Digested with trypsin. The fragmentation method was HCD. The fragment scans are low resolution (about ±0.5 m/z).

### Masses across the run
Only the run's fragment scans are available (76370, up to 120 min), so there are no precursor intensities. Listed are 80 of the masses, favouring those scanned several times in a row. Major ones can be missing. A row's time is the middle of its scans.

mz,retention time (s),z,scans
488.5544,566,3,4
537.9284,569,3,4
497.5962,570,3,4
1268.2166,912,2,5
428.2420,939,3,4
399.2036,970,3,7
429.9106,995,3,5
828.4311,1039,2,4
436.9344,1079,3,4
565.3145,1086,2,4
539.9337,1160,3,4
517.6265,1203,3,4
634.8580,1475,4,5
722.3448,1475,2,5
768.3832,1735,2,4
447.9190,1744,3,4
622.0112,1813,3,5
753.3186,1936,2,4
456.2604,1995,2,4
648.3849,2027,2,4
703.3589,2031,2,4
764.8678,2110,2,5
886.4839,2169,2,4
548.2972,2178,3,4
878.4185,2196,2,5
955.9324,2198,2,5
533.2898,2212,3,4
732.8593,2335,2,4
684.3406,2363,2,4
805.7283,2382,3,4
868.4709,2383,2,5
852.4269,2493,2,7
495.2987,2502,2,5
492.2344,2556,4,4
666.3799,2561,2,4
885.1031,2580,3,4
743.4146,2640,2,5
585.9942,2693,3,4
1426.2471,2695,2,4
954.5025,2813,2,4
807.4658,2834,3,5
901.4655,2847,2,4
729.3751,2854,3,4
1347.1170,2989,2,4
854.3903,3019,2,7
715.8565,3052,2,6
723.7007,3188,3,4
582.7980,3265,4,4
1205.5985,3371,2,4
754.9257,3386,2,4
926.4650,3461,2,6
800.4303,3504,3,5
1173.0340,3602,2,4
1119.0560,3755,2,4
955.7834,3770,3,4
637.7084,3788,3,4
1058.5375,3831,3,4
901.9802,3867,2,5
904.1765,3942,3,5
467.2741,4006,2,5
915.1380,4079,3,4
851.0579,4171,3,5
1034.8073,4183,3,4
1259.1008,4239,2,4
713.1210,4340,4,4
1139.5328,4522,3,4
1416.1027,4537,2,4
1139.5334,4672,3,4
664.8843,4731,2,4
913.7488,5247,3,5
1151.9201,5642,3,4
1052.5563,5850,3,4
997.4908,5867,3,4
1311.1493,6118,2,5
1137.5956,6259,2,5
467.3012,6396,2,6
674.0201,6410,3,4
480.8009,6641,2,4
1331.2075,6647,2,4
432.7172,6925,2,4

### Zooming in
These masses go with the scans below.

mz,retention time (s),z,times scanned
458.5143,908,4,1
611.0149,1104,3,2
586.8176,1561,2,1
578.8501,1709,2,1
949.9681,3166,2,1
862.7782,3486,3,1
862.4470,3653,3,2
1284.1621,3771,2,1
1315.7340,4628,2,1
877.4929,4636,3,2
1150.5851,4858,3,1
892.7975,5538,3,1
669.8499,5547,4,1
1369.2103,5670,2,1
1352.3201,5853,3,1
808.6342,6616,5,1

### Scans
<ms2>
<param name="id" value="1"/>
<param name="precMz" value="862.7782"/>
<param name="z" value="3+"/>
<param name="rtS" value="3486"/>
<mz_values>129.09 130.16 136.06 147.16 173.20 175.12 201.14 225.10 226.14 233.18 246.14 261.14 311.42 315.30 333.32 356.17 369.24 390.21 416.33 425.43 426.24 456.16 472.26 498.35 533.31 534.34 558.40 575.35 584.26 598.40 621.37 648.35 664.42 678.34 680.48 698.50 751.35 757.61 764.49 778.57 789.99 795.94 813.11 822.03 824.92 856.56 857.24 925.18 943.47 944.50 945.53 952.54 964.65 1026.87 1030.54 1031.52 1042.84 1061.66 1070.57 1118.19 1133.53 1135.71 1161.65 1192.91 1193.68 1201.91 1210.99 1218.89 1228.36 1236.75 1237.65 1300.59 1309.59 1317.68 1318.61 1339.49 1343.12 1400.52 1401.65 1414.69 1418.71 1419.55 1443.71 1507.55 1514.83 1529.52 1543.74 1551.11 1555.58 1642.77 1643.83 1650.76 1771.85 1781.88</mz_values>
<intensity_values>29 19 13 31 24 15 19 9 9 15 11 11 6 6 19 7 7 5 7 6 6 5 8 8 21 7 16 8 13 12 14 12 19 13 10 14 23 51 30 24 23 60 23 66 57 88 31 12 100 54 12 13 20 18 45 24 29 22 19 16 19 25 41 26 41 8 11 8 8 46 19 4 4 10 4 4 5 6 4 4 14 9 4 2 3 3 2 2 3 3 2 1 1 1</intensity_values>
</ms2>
Suggested sequence: ISN(+0.98)GEGVERVFQTHSPVVDSISVK at M+1 (probable, 85%); alternatively something unlisted (unlikely, 15%)
Ions assigned: y9 or b9 943.47, parent-H2O(3+) 856.56, y15(2+) or b15(2+) 822.03, y22(3+) 795.94, y23(3+) 824.92, y21(3+) 757.61, y23(2+) 1236.75, y10 1030.54, b22-H2O(2+) or a11 1161.65, y1 147.16, y19(2+) 1042.84, y1-H2O 129.09, y21(2+) 1135.71, b14(2+) 778.57, y10 isotope 1031.52, a2 173.20, b15-H2O(2+) or y15-H2O(2+) 813.11, b20-H2O(2+) 1061.66, y5 533.31, y17(2+) 964.65, b20(2+) 1070.57, y3 333.32, b2 201.14, b19(2+) 1026.87, b21-H2O(2+) 1118.19, b13 1418.71, y11(2+) 584.26, y6 648.35, y2 246.14, b12 1317.68, b13 isotope 1419.55, b4-NH3 356.17, y5 isotope 534.34, y3-H2O 315.30, b12 isotope 1318.61, b12-NH3 1300.59, b14 1555.58, y14 1543.74

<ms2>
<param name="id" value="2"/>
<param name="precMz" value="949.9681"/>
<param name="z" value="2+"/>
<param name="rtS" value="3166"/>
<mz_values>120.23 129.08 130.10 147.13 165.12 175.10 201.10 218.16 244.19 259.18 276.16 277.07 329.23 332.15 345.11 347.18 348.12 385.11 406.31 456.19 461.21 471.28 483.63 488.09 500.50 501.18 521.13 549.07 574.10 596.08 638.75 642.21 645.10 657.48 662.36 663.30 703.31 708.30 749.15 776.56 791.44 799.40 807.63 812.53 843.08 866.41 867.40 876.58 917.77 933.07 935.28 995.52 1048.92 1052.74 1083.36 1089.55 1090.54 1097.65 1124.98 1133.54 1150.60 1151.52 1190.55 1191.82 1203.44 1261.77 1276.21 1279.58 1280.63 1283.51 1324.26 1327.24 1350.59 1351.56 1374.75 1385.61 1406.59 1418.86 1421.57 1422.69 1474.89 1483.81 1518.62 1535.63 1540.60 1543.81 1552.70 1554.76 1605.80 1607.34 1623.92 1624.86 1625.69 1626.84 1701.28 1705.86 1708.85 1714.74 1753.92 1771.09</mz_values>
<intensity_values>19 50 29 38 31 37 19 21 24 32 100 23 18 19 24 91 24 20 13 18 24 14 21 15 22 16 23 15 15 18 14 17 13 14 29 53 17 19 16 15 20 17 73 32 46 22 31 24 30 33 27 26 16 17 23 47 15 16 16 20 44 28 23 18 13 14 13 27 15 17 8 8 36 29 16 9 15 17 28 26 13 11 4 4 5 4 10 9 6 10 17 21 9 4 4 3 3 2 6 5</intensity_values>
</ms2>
Suggested sequence: FQAMAAEGVKYLEENAK (confident, 98%)
Ions assigned: b2 276.16, b3 347.18, y1-H2O 129.08, y10 1150.60, y1 147.13, y12 1350.59, y15(2+) 812.53, b2-NH3 259.18, y12 isotope 1351.56, y10 isotope 1151.52, y13 or b13-NH3 1421.57, y11 1279.58, y4 or b4-NH3 461.21, y16(2+) 876.58, y7 866.41, y2 218.16, y10-NH3 1133.54, y3 332.15, y2-NH3 201.10, b3-H2O 329.23, y6 703.31, y15 1623.92, y11 isotope 1280.63, y14 1552.70, y15-H2O 1605.80, y14-NH3 1535.63

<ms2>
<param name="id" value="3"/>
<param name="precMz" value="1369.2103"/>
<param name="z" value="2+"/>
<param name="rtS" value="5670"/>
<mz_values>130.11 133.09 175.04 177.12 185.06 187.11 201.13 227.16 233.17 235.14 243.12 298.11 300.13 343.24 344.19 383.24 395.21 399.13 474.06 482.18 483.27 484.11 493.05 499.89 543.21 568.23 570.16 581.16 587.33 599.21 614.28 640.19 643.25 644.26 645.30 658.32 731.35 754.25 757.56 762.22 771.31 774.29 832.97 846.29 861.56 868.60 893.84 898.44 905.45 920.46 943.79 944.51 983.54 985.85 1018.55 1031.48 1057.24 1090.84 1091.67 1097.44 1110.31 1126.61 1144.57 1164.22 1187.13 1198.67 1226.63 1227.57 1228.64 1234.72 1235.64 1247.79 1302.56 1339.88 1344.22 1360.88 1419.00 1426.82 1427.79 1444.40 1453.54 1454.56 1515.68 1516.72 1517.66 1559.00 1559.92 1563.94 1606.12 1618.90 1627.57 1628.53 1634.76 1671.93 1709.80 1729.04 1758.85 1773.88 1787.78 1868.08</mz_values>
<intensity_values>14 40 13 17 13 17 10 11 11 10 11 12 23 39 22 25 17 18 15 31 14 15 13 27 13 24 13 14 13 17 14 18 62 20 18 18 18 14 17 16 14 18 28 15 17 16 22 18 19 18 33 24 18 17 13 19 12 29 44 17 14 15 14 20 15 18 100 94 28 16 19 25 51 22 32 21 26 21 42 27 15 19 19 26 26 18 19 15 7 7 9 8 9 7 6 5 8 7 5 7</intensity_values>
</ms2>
Suggested sequence: GELVTVSETLQQILENHDYPQPVK (confident, 99%)
Ions assigned: y10 1226.63, y10 isotope 1227.57, y3 343.24, b5-H2O 482.18, y5 568.23, b3 300.13, y11 1339.88, b4 399.13, y8 983.54, b9-H2O 898.44, a7 658.32, y6 731.35, y9 1097.44, b2 187.11, b6 599.21, y7 846.29, b6-H2O 581.16, y1-NH3 130.11, b5-H2O isotope 483.27

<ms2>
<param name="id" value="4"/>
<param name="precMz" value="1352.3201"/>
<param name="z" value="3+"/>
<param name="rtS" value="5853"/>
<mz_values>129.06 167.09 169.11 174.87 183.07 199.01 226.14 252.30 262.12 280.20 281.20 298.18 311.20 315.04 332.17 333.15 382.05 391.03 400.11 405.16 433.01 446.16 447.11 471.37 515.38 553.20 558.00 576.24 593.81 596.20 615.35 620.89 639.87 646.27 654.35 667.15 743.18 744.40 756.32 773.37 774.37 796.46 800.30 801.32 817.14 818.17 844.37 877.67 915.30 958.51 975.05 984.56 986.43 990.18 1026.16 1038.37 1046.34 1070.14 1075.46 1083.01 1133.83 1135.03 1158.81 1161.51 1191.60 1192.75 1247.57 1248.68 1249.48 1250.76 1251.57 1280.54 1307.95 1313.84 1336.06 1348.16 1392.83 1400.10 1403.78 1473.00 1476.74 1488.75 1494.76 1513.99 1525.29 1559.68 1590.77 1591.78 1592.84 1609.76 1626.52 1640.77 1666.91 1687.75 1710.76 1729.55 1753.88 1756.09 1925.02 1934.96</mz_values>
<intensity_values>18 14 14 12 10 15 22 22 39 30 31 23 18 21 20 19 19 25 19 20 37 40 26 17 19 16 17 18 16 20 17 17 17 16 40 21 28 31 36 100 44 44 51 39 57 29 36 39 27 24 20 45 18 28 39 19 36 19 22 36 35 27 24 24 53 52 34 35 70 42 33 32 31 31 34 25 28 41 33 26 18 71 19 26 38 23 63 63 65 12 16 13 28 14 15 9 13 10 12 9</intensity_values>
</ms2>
Suggested sequence: NM(+15.99)AYTGYPTAYPAAAPAYNPSLYPTNSPSYAPATLLMK (confident, 99%)
Ions assigned: y7 773.37, b14 1488.75, b11 1249.48, y15 isotope 1591.78, y15 1590.77, b7 817.14, y11 1191.60, y7 isotope 774.37, b6 654.35, y19(2+) 1026.16, b2 262.12, y16(2+) 877.67, y8 844.37, y20(2+) 1083.01, y23(2+) 1248.68, y27(2+) 1403.78, b7 isotope 818.17, y13 1392.83, y3 391.03, b15 1559.68, b3-H2O 315.04, y11(2+) 596.20, y1-H2O 129.06, y12(2+) 639.87, b17-NH3 1710.76, y16 1753.88

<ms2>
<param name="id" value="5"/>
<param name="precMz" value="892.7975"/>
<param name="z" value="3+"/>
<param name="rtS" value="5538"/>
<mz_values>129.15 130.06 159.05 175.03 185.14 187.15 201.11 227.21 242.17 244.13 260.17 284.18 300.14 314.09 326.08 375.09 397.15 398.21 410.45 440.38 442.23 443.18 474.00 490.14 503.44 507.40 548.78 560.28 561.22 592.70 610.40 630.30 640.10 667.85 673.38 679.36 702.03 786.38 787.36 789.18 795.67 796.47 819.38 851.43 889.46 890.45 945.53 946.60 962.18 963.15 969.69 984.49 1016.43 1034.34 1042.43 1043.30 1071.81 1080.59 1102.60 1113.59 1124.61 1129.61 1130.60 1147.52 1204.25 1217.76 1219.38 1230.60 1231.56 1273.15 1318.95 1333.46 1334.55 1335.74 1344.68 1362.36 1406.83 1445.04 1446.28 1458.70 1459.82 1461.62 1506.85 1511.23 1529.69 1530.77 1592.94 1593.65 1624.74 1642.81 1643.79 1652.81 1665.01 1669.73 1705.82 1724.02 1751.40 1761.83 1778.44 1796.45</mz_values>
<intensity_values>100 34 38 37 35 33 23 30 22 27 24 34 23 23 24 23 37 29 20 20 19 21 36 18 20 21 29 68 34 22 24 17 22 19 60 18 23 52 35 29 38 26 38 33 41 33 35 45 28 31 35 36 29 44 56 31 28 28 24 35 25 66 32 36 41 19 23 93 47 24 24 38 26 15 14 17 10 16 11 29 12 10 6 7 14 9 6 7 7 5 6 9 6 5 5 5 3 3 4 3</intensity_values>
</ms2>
Suggested sequence: LAKESGFDGELADLTDDILIYHLK (confident, 99%)
Ions assigned: y10 1230.60, y4 560.28, y9 1129.61, y5 673.38, y6 786.38, y10 isotope 1231.56, b10 1034.34, b17(2+) 889.46, b13 1333.46, y3 397.15, b11 1147.52, b2 185.14, y9 isotope 1130.60, b10-H2O 1016.43, y12 1458.70, b13 isotope 1334.55, y2 260.17, y23-H2O(2+) 1273.15, y2-H2O 242.17, b4 442.23, y13 or b15-H2O 1529.69, y12 isotope 1459.82, y14 isotope 1643.79, y14 1642.81

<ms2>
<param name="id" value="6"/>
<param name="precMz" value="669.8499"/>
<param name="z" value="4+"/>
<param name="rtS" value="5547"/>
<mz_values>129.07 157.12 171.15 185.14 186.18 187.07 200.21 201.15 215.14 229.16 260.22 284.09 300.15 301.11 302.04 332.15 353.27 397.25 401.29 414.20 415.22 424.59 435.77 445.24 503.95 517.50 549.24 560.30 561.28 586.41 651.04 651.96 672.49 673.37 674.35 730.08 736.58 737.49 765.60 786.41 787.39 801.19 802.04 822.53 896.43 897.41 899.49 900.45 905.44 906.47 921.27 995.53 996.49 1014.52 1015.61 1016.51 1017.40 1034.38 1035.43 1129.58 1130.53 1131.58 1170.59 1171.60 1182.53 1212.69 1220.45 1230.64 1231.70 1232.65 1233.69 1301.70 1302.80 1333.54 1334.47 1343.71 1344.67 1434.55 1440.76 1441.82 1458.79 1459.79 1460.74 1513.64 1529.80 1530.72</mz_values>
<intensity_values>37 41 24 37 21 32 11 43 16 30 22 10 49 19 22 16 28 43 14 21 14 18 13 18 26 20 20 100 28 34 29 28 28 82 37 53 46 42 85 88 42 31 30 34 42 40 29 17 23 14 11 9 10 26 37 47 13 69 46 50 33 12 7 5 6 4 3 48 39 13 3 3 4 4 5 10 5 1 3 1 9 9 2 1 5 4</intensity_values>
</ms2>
The same neutral mass as scan 5, in a different charge state and at about the same time. Recurring here: that scan's y2, y3, y4, y5, y6, y9, y10 and y12.
Suggested sequence: LAKESGFDGELADLTDDILIYHLK (confident, 99%)
Ions assigned: y4 560.30, y6 786.41, y13(2+) 765.60, y5 673.37, b10 1034.38, y12(2+) 730.08, y9 1129.58, y10 1230.64, b10 isotope 1035.43, y3 397.25, y6 isotope 787.39, a2 157.12, y10 isotope 1231.70, y1-H2O 129.07, b2 185.14, y5 isotope 674.35, b6 586.41, y9 isotope 1130.53, y7 899.49, y4 isotope 561.28, y11(2+) 672.49, y8 1014.52, b9 905.44, y2 260.22, a4 414.20, b8(2+) 424.59, y7 isotope 900.45, b9 isotope 906.47, y11 1343.71, y8-H2O 996.49, y12 isotope 1459.79, y12 1458.79, y21(2+) 1182.53, y11 isotope 1344.67, y13 1529.80, y10-H2O 1212.69, b13 1333.54, y12-H2O 1440.76, y12-H2O isotope 1441.82

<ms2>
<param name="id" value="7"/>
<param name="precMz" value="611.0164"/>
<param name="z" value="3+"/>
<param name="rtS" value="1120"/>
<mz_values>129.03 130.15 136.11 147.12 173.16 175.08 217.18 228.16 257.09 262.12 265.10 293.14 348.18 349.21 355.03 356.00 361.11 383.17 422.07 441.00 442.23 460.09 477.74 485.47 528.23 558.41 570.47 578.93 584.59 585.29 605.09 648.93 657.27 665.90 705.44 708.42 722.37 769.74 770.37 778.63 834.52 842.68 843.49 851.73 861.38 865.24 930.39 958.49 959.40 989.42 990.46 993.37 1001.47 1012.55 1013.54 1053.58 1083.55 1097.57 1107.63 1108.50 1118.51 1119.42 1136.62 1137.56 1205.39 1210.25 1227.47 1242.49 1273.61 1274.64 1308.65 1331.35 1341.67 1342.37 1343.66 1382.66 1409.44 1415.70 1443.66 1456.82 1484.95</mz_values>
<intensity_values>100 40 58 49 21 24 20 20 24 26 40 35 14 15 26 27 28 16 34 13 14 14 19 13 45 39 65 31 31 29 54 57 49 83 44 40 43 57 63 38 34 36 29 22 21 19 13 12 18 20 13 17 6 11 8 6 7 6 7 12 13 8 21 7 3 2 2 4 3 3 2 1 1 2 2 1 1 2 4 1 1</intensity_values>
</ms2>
Suggested sequence: LTNRQTFQFHGILKK (confident, 99%)
Ions assigned: y1-H2O 129.03, b11(2+) 665.90, parent-H2O(3+) 605.09, y1 147.12, b12(2+) 722.37, y5 558.41, y7 or b14(2+) 842.68, y7(2+) 422.07, a5 585.29, y2-H2O 257.09, b7 861.38, b9 1136.62, b8 989.42, y6(2+) 348.18, b8 isotope 990.46, b9-H2O 1118.51, b9-H2O isotope 1119.42, b9 isotope 1137.56, b12 1443.66, b10 1273.61, b10 isotope 1274.64

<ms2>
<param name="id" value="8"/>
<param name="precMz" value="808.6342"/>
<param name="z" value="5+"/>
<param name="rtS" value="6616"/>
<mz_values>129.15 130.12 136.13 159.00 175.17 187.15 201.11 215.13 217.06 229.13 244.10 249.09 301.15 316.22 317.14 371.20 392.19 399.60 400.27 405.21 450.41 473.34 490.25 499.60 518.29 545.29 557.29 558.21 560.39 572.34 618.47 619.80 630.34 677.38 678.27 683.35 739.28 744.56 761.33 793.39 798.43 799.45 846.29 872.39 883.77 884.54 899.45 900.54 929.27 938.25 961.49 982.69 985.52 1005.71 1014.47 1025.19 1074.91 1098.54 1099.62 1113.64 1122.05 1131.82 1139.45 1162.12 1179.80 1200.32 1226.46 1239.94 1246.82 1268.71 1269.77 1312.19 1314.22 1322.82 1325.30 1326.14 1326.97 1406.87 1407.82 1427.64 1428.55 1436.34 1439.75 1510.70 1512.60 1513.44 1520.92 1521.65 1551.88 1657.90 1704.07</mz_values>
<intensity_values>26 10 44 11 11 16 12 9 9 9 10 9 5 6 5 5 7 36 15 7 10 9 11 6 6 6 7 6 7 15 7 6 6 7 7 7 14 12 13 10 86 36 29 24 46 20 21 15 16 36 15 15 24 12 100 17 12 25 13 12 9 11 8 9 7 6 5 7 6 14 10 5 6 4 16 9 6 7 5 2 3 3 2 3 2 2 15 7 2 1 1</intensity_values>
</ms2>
Suggested sequence: GIDQHMLATLRDAVLGDFRPDLTLYLDVTPEVGLKR at M+1 (possible, 40%); alternatively something unlisted (possible, 60%)
Ions assigned: b27(3+) 1014.47, y7 798.43, b24(3+) 883.77, Imm-Y 136.13, y7(2+) 399.60, y7 isotope 799.45, b25(3+) 938.25, b23(3+) or b16(2+) 846.29, y8 899.45, b24(2+) 1325.30, b27(2+) 1520.92, y5 572.34, y8 isotope 900.54, b23(2+) 1268.71, b14(2+) 761.33, y10 1113.64, y1 175.17, y8(2+) 450.41, y4 473.34, b14 1521.65, y6-H2O 683.35, y10(2+) 557.29, b25(2+) 1406.87

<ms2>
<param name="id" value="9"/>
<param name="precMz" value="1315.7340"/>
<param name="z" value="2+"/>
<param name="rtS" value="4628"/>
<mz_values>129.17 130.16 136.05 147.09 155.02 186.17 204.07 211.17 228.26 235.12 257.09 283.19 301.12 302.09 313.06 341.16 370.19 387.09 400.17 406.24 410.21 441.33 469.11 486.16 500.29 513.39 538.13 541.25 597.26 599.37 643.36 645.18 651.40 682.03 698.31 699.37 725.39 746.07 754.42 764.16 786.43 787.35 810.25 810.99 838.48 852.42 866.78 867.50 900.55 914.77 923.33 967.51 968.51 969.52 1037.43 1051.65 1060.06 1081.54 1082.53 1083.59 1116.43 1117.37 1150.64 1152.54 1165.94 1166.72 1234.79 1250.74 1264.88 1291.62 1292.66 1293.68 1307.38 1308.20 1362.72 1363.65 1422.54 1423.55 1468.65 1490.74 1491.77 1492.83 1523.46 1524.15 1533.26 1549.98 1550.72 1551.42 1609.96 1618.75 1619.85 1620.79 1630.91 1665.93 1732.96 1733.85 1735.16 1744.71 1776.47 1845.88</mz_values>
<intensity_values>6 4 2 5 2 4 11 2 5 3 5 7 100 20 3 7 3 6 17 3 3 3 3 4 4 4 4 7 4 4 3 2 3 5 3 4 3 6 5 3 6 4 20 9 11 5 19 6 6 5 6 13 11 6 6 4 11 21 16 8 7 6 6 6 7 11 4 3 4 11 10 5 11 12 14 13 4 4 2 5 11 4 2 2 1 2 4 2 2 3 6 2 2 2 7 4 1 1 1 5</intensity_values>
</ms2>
Suggested sequence: RAIQQQIENPLAQQILSGELVPGK (confident, 99%)
Ions assigned: y3 301.12, b9 1081.54, y4 400.17, b9 isotope 1082.53, b12 1362.72, b12 isotope 1363.65, b8 967.51, b11 1291.62, b19(2+) 1060.06, y2 204.07, b7 838.48, b11 isotope 1292.66, b3 341.16, y3-H2O 283.19, y8 786.43, a10 1150.64, y1 147.09, b13 1490.74, y5 513.39, y7 699.37, y8 isotope 787.35, y2-H2O 186.17, b5 597.26, y12-H2O 1250.74, b14 1618.75, b4 469.11, b6 725.39, a4 441.33, b2-NH3 211.17

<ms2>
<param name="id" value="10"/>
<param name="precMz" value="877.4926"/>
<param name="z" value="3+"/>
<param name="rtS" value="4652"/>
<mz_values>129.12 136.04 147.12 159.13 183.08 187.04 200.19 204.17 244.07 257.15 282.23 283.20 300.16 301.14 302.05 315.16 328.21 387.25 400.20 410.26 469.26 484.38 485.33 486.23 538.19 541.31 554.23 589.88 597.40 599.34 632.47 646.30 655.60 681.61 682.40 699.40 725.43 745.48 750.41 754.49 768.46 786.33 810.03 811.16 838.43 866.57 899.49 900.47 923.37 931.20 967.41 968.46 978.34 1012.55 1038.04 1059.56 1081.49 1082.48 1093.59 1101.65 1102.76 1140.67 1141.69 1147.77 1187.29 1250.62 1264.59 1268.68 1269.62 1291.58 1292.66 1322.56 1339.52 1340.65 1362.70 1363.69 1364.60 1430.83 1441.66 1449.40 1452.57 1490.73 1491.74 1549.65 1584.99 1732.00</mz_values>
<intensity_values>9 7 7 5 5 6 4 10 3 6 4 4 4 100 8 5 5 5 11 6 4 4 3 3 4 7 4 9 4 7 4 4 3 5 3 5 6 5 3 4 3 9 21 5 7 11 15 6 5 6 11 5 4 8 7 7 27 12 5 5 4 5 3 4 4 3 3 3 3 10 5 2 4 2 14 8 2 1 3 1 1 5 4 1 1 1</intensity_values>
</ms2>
The same neutral mass as scan 9, at another charge and at about the same time. Recurring here: scan 9's b13, b19(2+), y1, y2, y3, y4, y7 and y8.
Suggested sequence: RAIQQQIENPLAQQILSGELVPGK (confident, 99%)
Ions assigned: y3 301.14, b9 1081.49, b14(2+) 810.03, y9 899.49, b12 1362.70, b9 isotope 1082.48, b15(2+) 866.57, b8 967.41, y4 400.20, b11 1291.58, y2 204.17, b10(2+) 589.88, y8 786.33, a1 or y1-H2O 129.12, b12 isotope 1363.69, y10 1012.55, b19(2+) 1059.56, y1 147.12, b7 838.43, b9(2+) 541.31, y2-NH3 187.04, b6 725.43, y9 isotope 900.47, y5(2+) 257.15, b8 isotope 968.46, b11 isotope 1292.66, y11 1140.67, y7 699.40, b13 1490.73, b4 469.26, b8(2+) 484.38, b13 isotope 1491.74, b5 597.40, y3-H2O 283.20, b11(2+) 646.30, a2 200.19, y12 1268.68, y11 isotope 1141.69, y8-H2O 768.46, y12 isotope 1269.62, y12-H2O 1250.62, b15 1732.00

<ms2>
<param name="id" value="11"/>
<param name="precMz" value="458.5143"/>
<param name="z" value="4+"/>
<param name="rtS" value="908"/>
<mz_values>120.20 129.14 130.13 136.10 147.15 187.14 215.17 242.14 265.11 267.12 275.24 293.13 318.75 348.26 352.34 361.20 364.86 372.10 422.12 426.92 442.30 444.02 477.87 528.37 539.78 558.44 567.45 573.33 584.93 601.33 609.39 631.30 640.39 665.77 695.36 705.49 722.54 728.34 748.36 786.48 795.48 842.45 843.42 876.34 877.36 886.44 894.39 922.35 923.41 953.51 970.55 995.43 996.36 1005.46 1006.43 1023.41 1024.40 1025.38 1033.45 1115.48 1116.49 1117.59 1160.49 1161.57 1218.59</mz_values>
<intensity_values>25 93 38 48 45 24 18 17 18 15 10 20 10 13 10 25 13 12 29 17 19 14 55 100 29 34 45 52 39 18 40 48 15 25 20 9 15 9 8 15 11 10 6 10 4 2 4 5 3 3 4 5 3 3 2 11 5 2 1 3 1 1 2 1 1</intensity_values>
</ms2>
Same neutral mass as scan 7, at another charge, but 4 min earlier. Shared peaks include that scan's b11(2+), b12(2+), y1, y5 and y6(2+).
Suggested sequence: LTNRQTFQFHGILKK (confident, 99%)
Ions assigned: y1-H2O 129.14, y14(3+) 573.33, y1 147.15, y5 558.44, y13(3+) 539.78, y7(2+) or b7-H2O(2+) 422.12, b11(2+) 665.77, Imm-F 120.20, a2 187.14, y6 695.36, b2 215.17, b12(2+) 722.54, y6(2+) 348.26, y7 842.45, y2 275.24, y7 isotope 843.42, y8 970.55, y8-NH3 953.51, y9 1117.59, y10 1218.59

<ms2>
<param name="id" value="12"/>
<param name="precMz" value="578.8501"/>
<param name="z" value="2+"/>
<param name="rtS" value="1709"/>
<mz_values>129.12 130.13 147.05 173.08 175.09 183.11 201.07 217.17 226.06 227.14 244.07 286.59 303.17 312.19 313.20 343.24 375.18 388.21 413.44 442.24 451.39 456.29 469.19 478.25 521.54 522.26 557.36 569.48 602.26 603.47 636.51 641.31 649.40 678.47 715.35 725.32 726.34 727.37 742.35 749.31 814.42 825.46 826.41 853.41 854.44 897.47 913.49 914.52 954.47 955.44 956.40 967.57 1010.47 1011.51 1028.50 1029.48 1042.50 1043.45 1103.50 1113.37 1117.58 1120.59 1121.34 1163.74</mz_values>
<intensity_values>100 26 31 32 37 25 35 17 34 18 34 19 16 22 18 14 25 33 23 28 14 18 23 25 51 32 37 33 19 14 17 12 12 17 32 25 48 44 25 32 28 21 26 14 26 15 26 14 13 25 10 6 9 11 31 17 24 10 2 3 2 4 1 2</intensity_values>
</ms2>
Suggested sequence: KDVVLVDAGLK (confident, 99%)
Ions assigned: y1-H2O 129.12, b2-H2O 226.06, b2 244.07, y4 388.21, parent-H2O(2+) 569.48, y7 715.35, y10 1028.50, y1 147.05, y8 814.42, b4 442.24, y9 913.49, y6 602.26, y10 isotope 1029.48, b9 897.47, b3 343.24, y9 isotope 914.52, y10-NH3 1011.51, b10 1010.47

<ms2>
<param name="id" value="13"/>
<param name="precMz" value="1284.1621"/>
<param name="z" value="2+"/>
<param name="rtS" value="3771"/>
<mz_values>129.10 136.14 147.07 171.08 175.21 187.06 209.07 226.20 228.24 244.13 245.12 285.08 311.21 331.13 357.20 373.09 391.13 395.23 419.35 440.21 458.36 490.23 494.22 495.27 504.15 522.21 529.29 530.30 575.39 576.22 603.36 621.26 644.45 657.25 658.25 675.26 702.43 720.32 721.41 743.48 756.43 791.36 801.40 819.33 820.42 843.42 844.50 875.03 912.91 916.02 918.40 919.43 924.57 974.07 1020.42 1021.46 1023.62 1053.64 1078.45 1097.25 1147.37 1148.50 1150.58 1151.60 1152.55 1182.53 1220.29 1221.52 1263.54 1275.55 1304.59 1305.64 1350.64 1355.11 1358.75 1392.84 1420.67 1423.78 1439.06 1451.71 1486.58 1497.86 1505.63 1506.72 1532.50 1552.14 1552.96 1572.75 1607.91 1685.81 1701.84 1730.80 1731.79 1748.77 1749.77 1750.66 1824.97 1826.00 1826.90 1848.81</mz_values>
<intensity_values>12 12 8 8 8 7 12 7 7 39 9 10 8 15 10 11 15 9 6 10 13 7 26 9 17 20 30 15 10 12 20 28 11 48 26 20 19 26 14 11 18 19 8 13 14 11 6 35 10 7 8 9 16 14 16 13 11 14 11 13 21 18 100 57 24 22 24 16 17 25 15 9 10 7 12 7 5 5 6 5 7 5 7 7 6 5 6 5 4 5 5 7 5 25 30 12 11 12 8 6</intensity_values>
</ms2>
Suggested sequence: GYTSLVVVPVGHHSVEDFN(+0.98)ATLPK (confident, 98%)
Ions assigned: y2 244.13, y16(2+) 875.03, y5 529.29, y16 isotope 1749.77, b6 621.26, b7 720.32, a5 494.22, y16 1748.77, b6-H2O 603.36, b5 522.21, b7-H2O 702.43, y7 791.36, b5-H2O 504.15, y17(2+) 924.57, y11 1221.52, b4-H2O 391.13, b7 isotope 721.41, y18(2+) 974.07, y4 458.36, b8 819.33, Imm-Y 136.14, y1-H2O 129.10, y12 1358.75, y6 644.45, y19(2+) 1023.62, y4-H2O 440.21, y3 357.20, b8-H2O 801.40, y1 147.07, y2-H2O 226.20, y16-H2O 1730.80

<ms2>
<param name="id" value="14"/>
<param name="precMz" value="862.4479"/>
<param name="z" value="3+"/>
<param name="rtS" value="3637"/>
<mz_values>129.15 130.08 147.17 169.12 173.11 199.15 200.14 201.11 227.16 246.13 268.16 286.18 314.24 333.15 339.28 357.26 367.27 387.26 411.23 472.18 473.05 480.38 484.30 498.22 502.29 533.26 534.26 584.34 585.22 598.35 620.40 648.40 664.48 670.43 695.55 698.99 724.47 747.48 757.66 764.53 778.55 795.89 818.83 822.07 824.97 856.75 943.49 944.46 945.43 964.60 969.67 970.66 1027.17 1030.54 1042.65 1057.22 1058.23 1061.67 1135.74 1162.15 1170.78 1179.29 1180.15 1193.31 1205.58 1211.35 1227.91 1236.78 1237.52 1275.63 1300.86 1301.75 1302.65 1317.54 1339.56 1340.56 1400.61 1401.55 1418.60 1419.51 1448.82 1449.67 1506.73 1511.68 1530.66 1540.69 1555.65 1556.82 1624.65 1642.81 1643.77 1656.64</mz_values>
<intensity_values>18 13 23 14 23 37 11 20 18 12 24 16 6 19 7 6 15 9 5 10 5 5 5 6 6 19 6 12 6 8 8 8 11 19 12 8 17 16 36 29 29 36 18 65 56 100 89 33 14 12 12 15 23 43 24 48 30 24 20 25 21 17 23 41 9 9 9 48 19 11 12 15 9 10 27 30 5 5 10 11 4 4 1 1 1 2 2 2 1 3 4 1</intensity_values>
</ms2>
Suggested sequence: ISN(+0.98)GEGVERVFQTHSPVVDSISVK (confident, 98%)
Ions assigned: parent-H2O(3+) 856.75, y9 or b9 943.49, y15(2+) or b15(2+) 822.07, y23(3+) 824.97, y23(2+) 1236.78, y10 1030.54, y22(2+) 1193.31, y21(3+) 757.66, y22(3+) 795.89, b14(2+) 778.55, y19(2+) or b10 1042.65, b20-H2O(2+) 1061.67, a2 173.11, y1 147.17, b19(2+) 1027.17, b22(2+) 1170.78, b2 201.11, y21(2+) 1135.74, y3 333.15, y5 533.26, y1-H2O 129.15, y7 747.48, y19(3+) 695.55, y2 246.13, b18(2+) 969.67, y11(2+) 584.34, y17(2+) 964.60, b13 isotope 1419.51, b9(2+) or y9(2+) 472.18, b13 1418.60, b12 1317.54, b23-H2O(2+) 1211.35, y6 648.40, y13(2+) 698.99, b5 502.29, y5 isotope 534.26, b5-H2O 484.30, b13-H2O 1400.61, b14 1555.65, b14 isotope 1556.82

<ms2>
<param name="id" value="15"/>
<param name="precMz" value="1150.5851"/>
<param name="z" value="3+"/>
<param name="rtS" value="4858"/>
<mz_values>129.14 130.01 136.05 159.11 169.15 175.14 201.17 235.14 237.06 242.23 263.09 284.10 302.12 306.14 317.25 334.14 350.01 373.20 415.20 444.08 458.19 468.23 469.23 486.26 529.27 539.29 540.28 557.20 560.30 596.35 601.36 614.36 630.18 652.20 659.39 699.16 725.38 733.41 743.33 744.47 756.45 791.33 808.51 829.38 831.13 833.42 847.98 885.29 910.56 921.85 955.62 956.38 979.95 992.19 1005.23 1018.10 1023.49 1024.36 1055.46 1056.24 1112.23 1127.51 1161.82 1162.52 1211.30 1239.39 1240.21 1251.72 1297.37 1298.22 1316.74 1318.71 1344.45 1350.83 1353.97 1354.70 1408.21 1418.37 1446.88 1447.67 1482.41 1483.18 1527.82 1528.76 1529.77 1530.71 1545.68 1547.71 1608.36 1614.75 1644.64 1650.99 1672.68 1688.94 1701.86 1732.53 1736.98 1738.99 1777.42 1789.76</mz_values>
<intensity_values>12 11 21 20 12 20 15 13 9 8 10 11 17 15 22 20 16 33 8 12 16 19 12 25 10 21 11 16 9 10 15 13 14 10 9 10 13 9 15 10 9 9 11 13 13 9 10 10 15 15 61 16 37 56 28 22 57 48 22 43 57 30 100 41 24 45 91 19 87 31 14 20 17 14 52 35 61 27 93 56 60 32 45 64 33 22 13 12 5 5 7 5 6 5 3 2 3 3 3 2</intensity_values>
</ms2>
Suggested sequence: ATEALAGELDGVVITVPAYFDDAQRQGTKDAAR at M+1 (confident, 99%)
Ions assigned: y21(2+) 1161.82, y27(2+) 1446.88, y24(2+) 1297.37, y17(2+) 955.62, y28(2+) 1482.41, y20(2+) 1112.23, y25(2+) 1353.97, y23(2+) 1239.39, b4 373.20, b12 1127.51, y18(2+) 1005.23, y26(2+) 1418.37, b5 486.26, y22(2+) 1211.30, y19(2+) 1055.46, y3 317.25, b6-H2O 539.29, Imm-Y 136.05, y3(2+) 159.11, y1 175.14, b5-H2O 468.23, b3 302.12, b6 557.20, y11(2+) 601.36, b8 743.33, y12 1316.74, b7 614.36, y8-NH3 829.38, b8-H2O 725.38, b3-H2O 284.10, b7-H2O 596.35, a6 529.27, y5 560.30, y4-NH3 415.20

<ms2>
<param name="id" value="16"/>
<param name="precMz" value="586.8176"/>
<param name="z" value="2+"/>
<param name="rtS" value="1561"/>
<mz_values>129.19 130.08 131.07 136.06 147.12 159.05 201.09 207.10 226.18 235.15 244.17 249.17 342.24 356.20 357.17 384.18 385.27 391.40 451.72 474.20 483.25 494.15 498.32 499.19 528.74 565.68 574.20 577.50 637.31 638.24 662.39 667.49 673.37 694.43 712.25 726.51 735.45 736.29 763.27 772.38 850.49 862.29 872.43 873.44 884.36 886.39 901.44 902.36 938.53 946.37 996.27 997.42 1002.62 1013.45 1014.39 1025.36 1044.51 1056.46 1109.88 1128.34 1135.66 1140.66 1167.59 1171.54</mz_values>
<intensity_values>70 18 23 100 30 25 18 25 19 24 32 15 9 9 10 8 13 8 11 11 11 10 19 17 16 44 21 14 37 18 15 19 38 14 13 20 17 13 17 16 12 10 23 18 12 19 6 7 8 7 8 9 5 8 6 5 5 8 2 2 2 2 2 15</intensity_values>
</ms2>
Suggested sequence: SAQNVVNALEK (probable, 95%)
Ions assigned: y1-H2O 129.19, y6 673.37, y1 147.12, b2 159.05, a2 131.07, y5 574.20, y8 886.39, y7 772.38, b5-NH3 483.25, b4-NH3 384.18

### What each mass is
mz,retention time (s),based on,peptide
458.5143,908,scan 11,LTNRQTFQFHGILKK
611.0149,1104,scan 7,LTNRQTFQFHGILKK
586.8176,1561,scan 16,SAQNVVNALEK
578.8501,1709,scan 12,KDVVLVDAGLK
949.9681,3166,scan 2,FQAMAAEGVKYLEENAK
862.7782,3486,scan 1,ISN(+0.98)GEGVERVFQTHSPVVDSISVK at M+1
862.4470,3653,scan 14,ISN(+0.98)GEGVERVFQTHSPVVDSISVK
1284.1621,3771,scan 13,GYTSLVVVPVGHHSVEDFN(+0.98)ATLPK
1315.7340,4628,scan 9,RAIQQQIENPLAQQILSGELVPGK
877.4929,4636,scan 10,RAIQQQIENPLAQQILSGELVPGK
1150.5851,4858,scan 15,ATEALAGELDGVVITVPAYFDDAQRQGTKDAAR at M+1
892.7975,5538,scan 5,LAKESGFDGELADLTDDILIYHLK
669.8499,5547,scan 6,LAKESGFDGELADLTDDILIYHLK
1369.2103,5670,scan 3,GELVTVSETLQQILENHDYPQPVK
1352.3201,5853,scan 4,NM(+15.99)AYTGYPTAYPAAAPAYNPSLYPTNSPSYAPATLLMK
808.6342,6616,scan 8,GIDQHMLATLRDAVLGDFRPDLTLYLDVTPEVGLKR at M+1 (only a guess)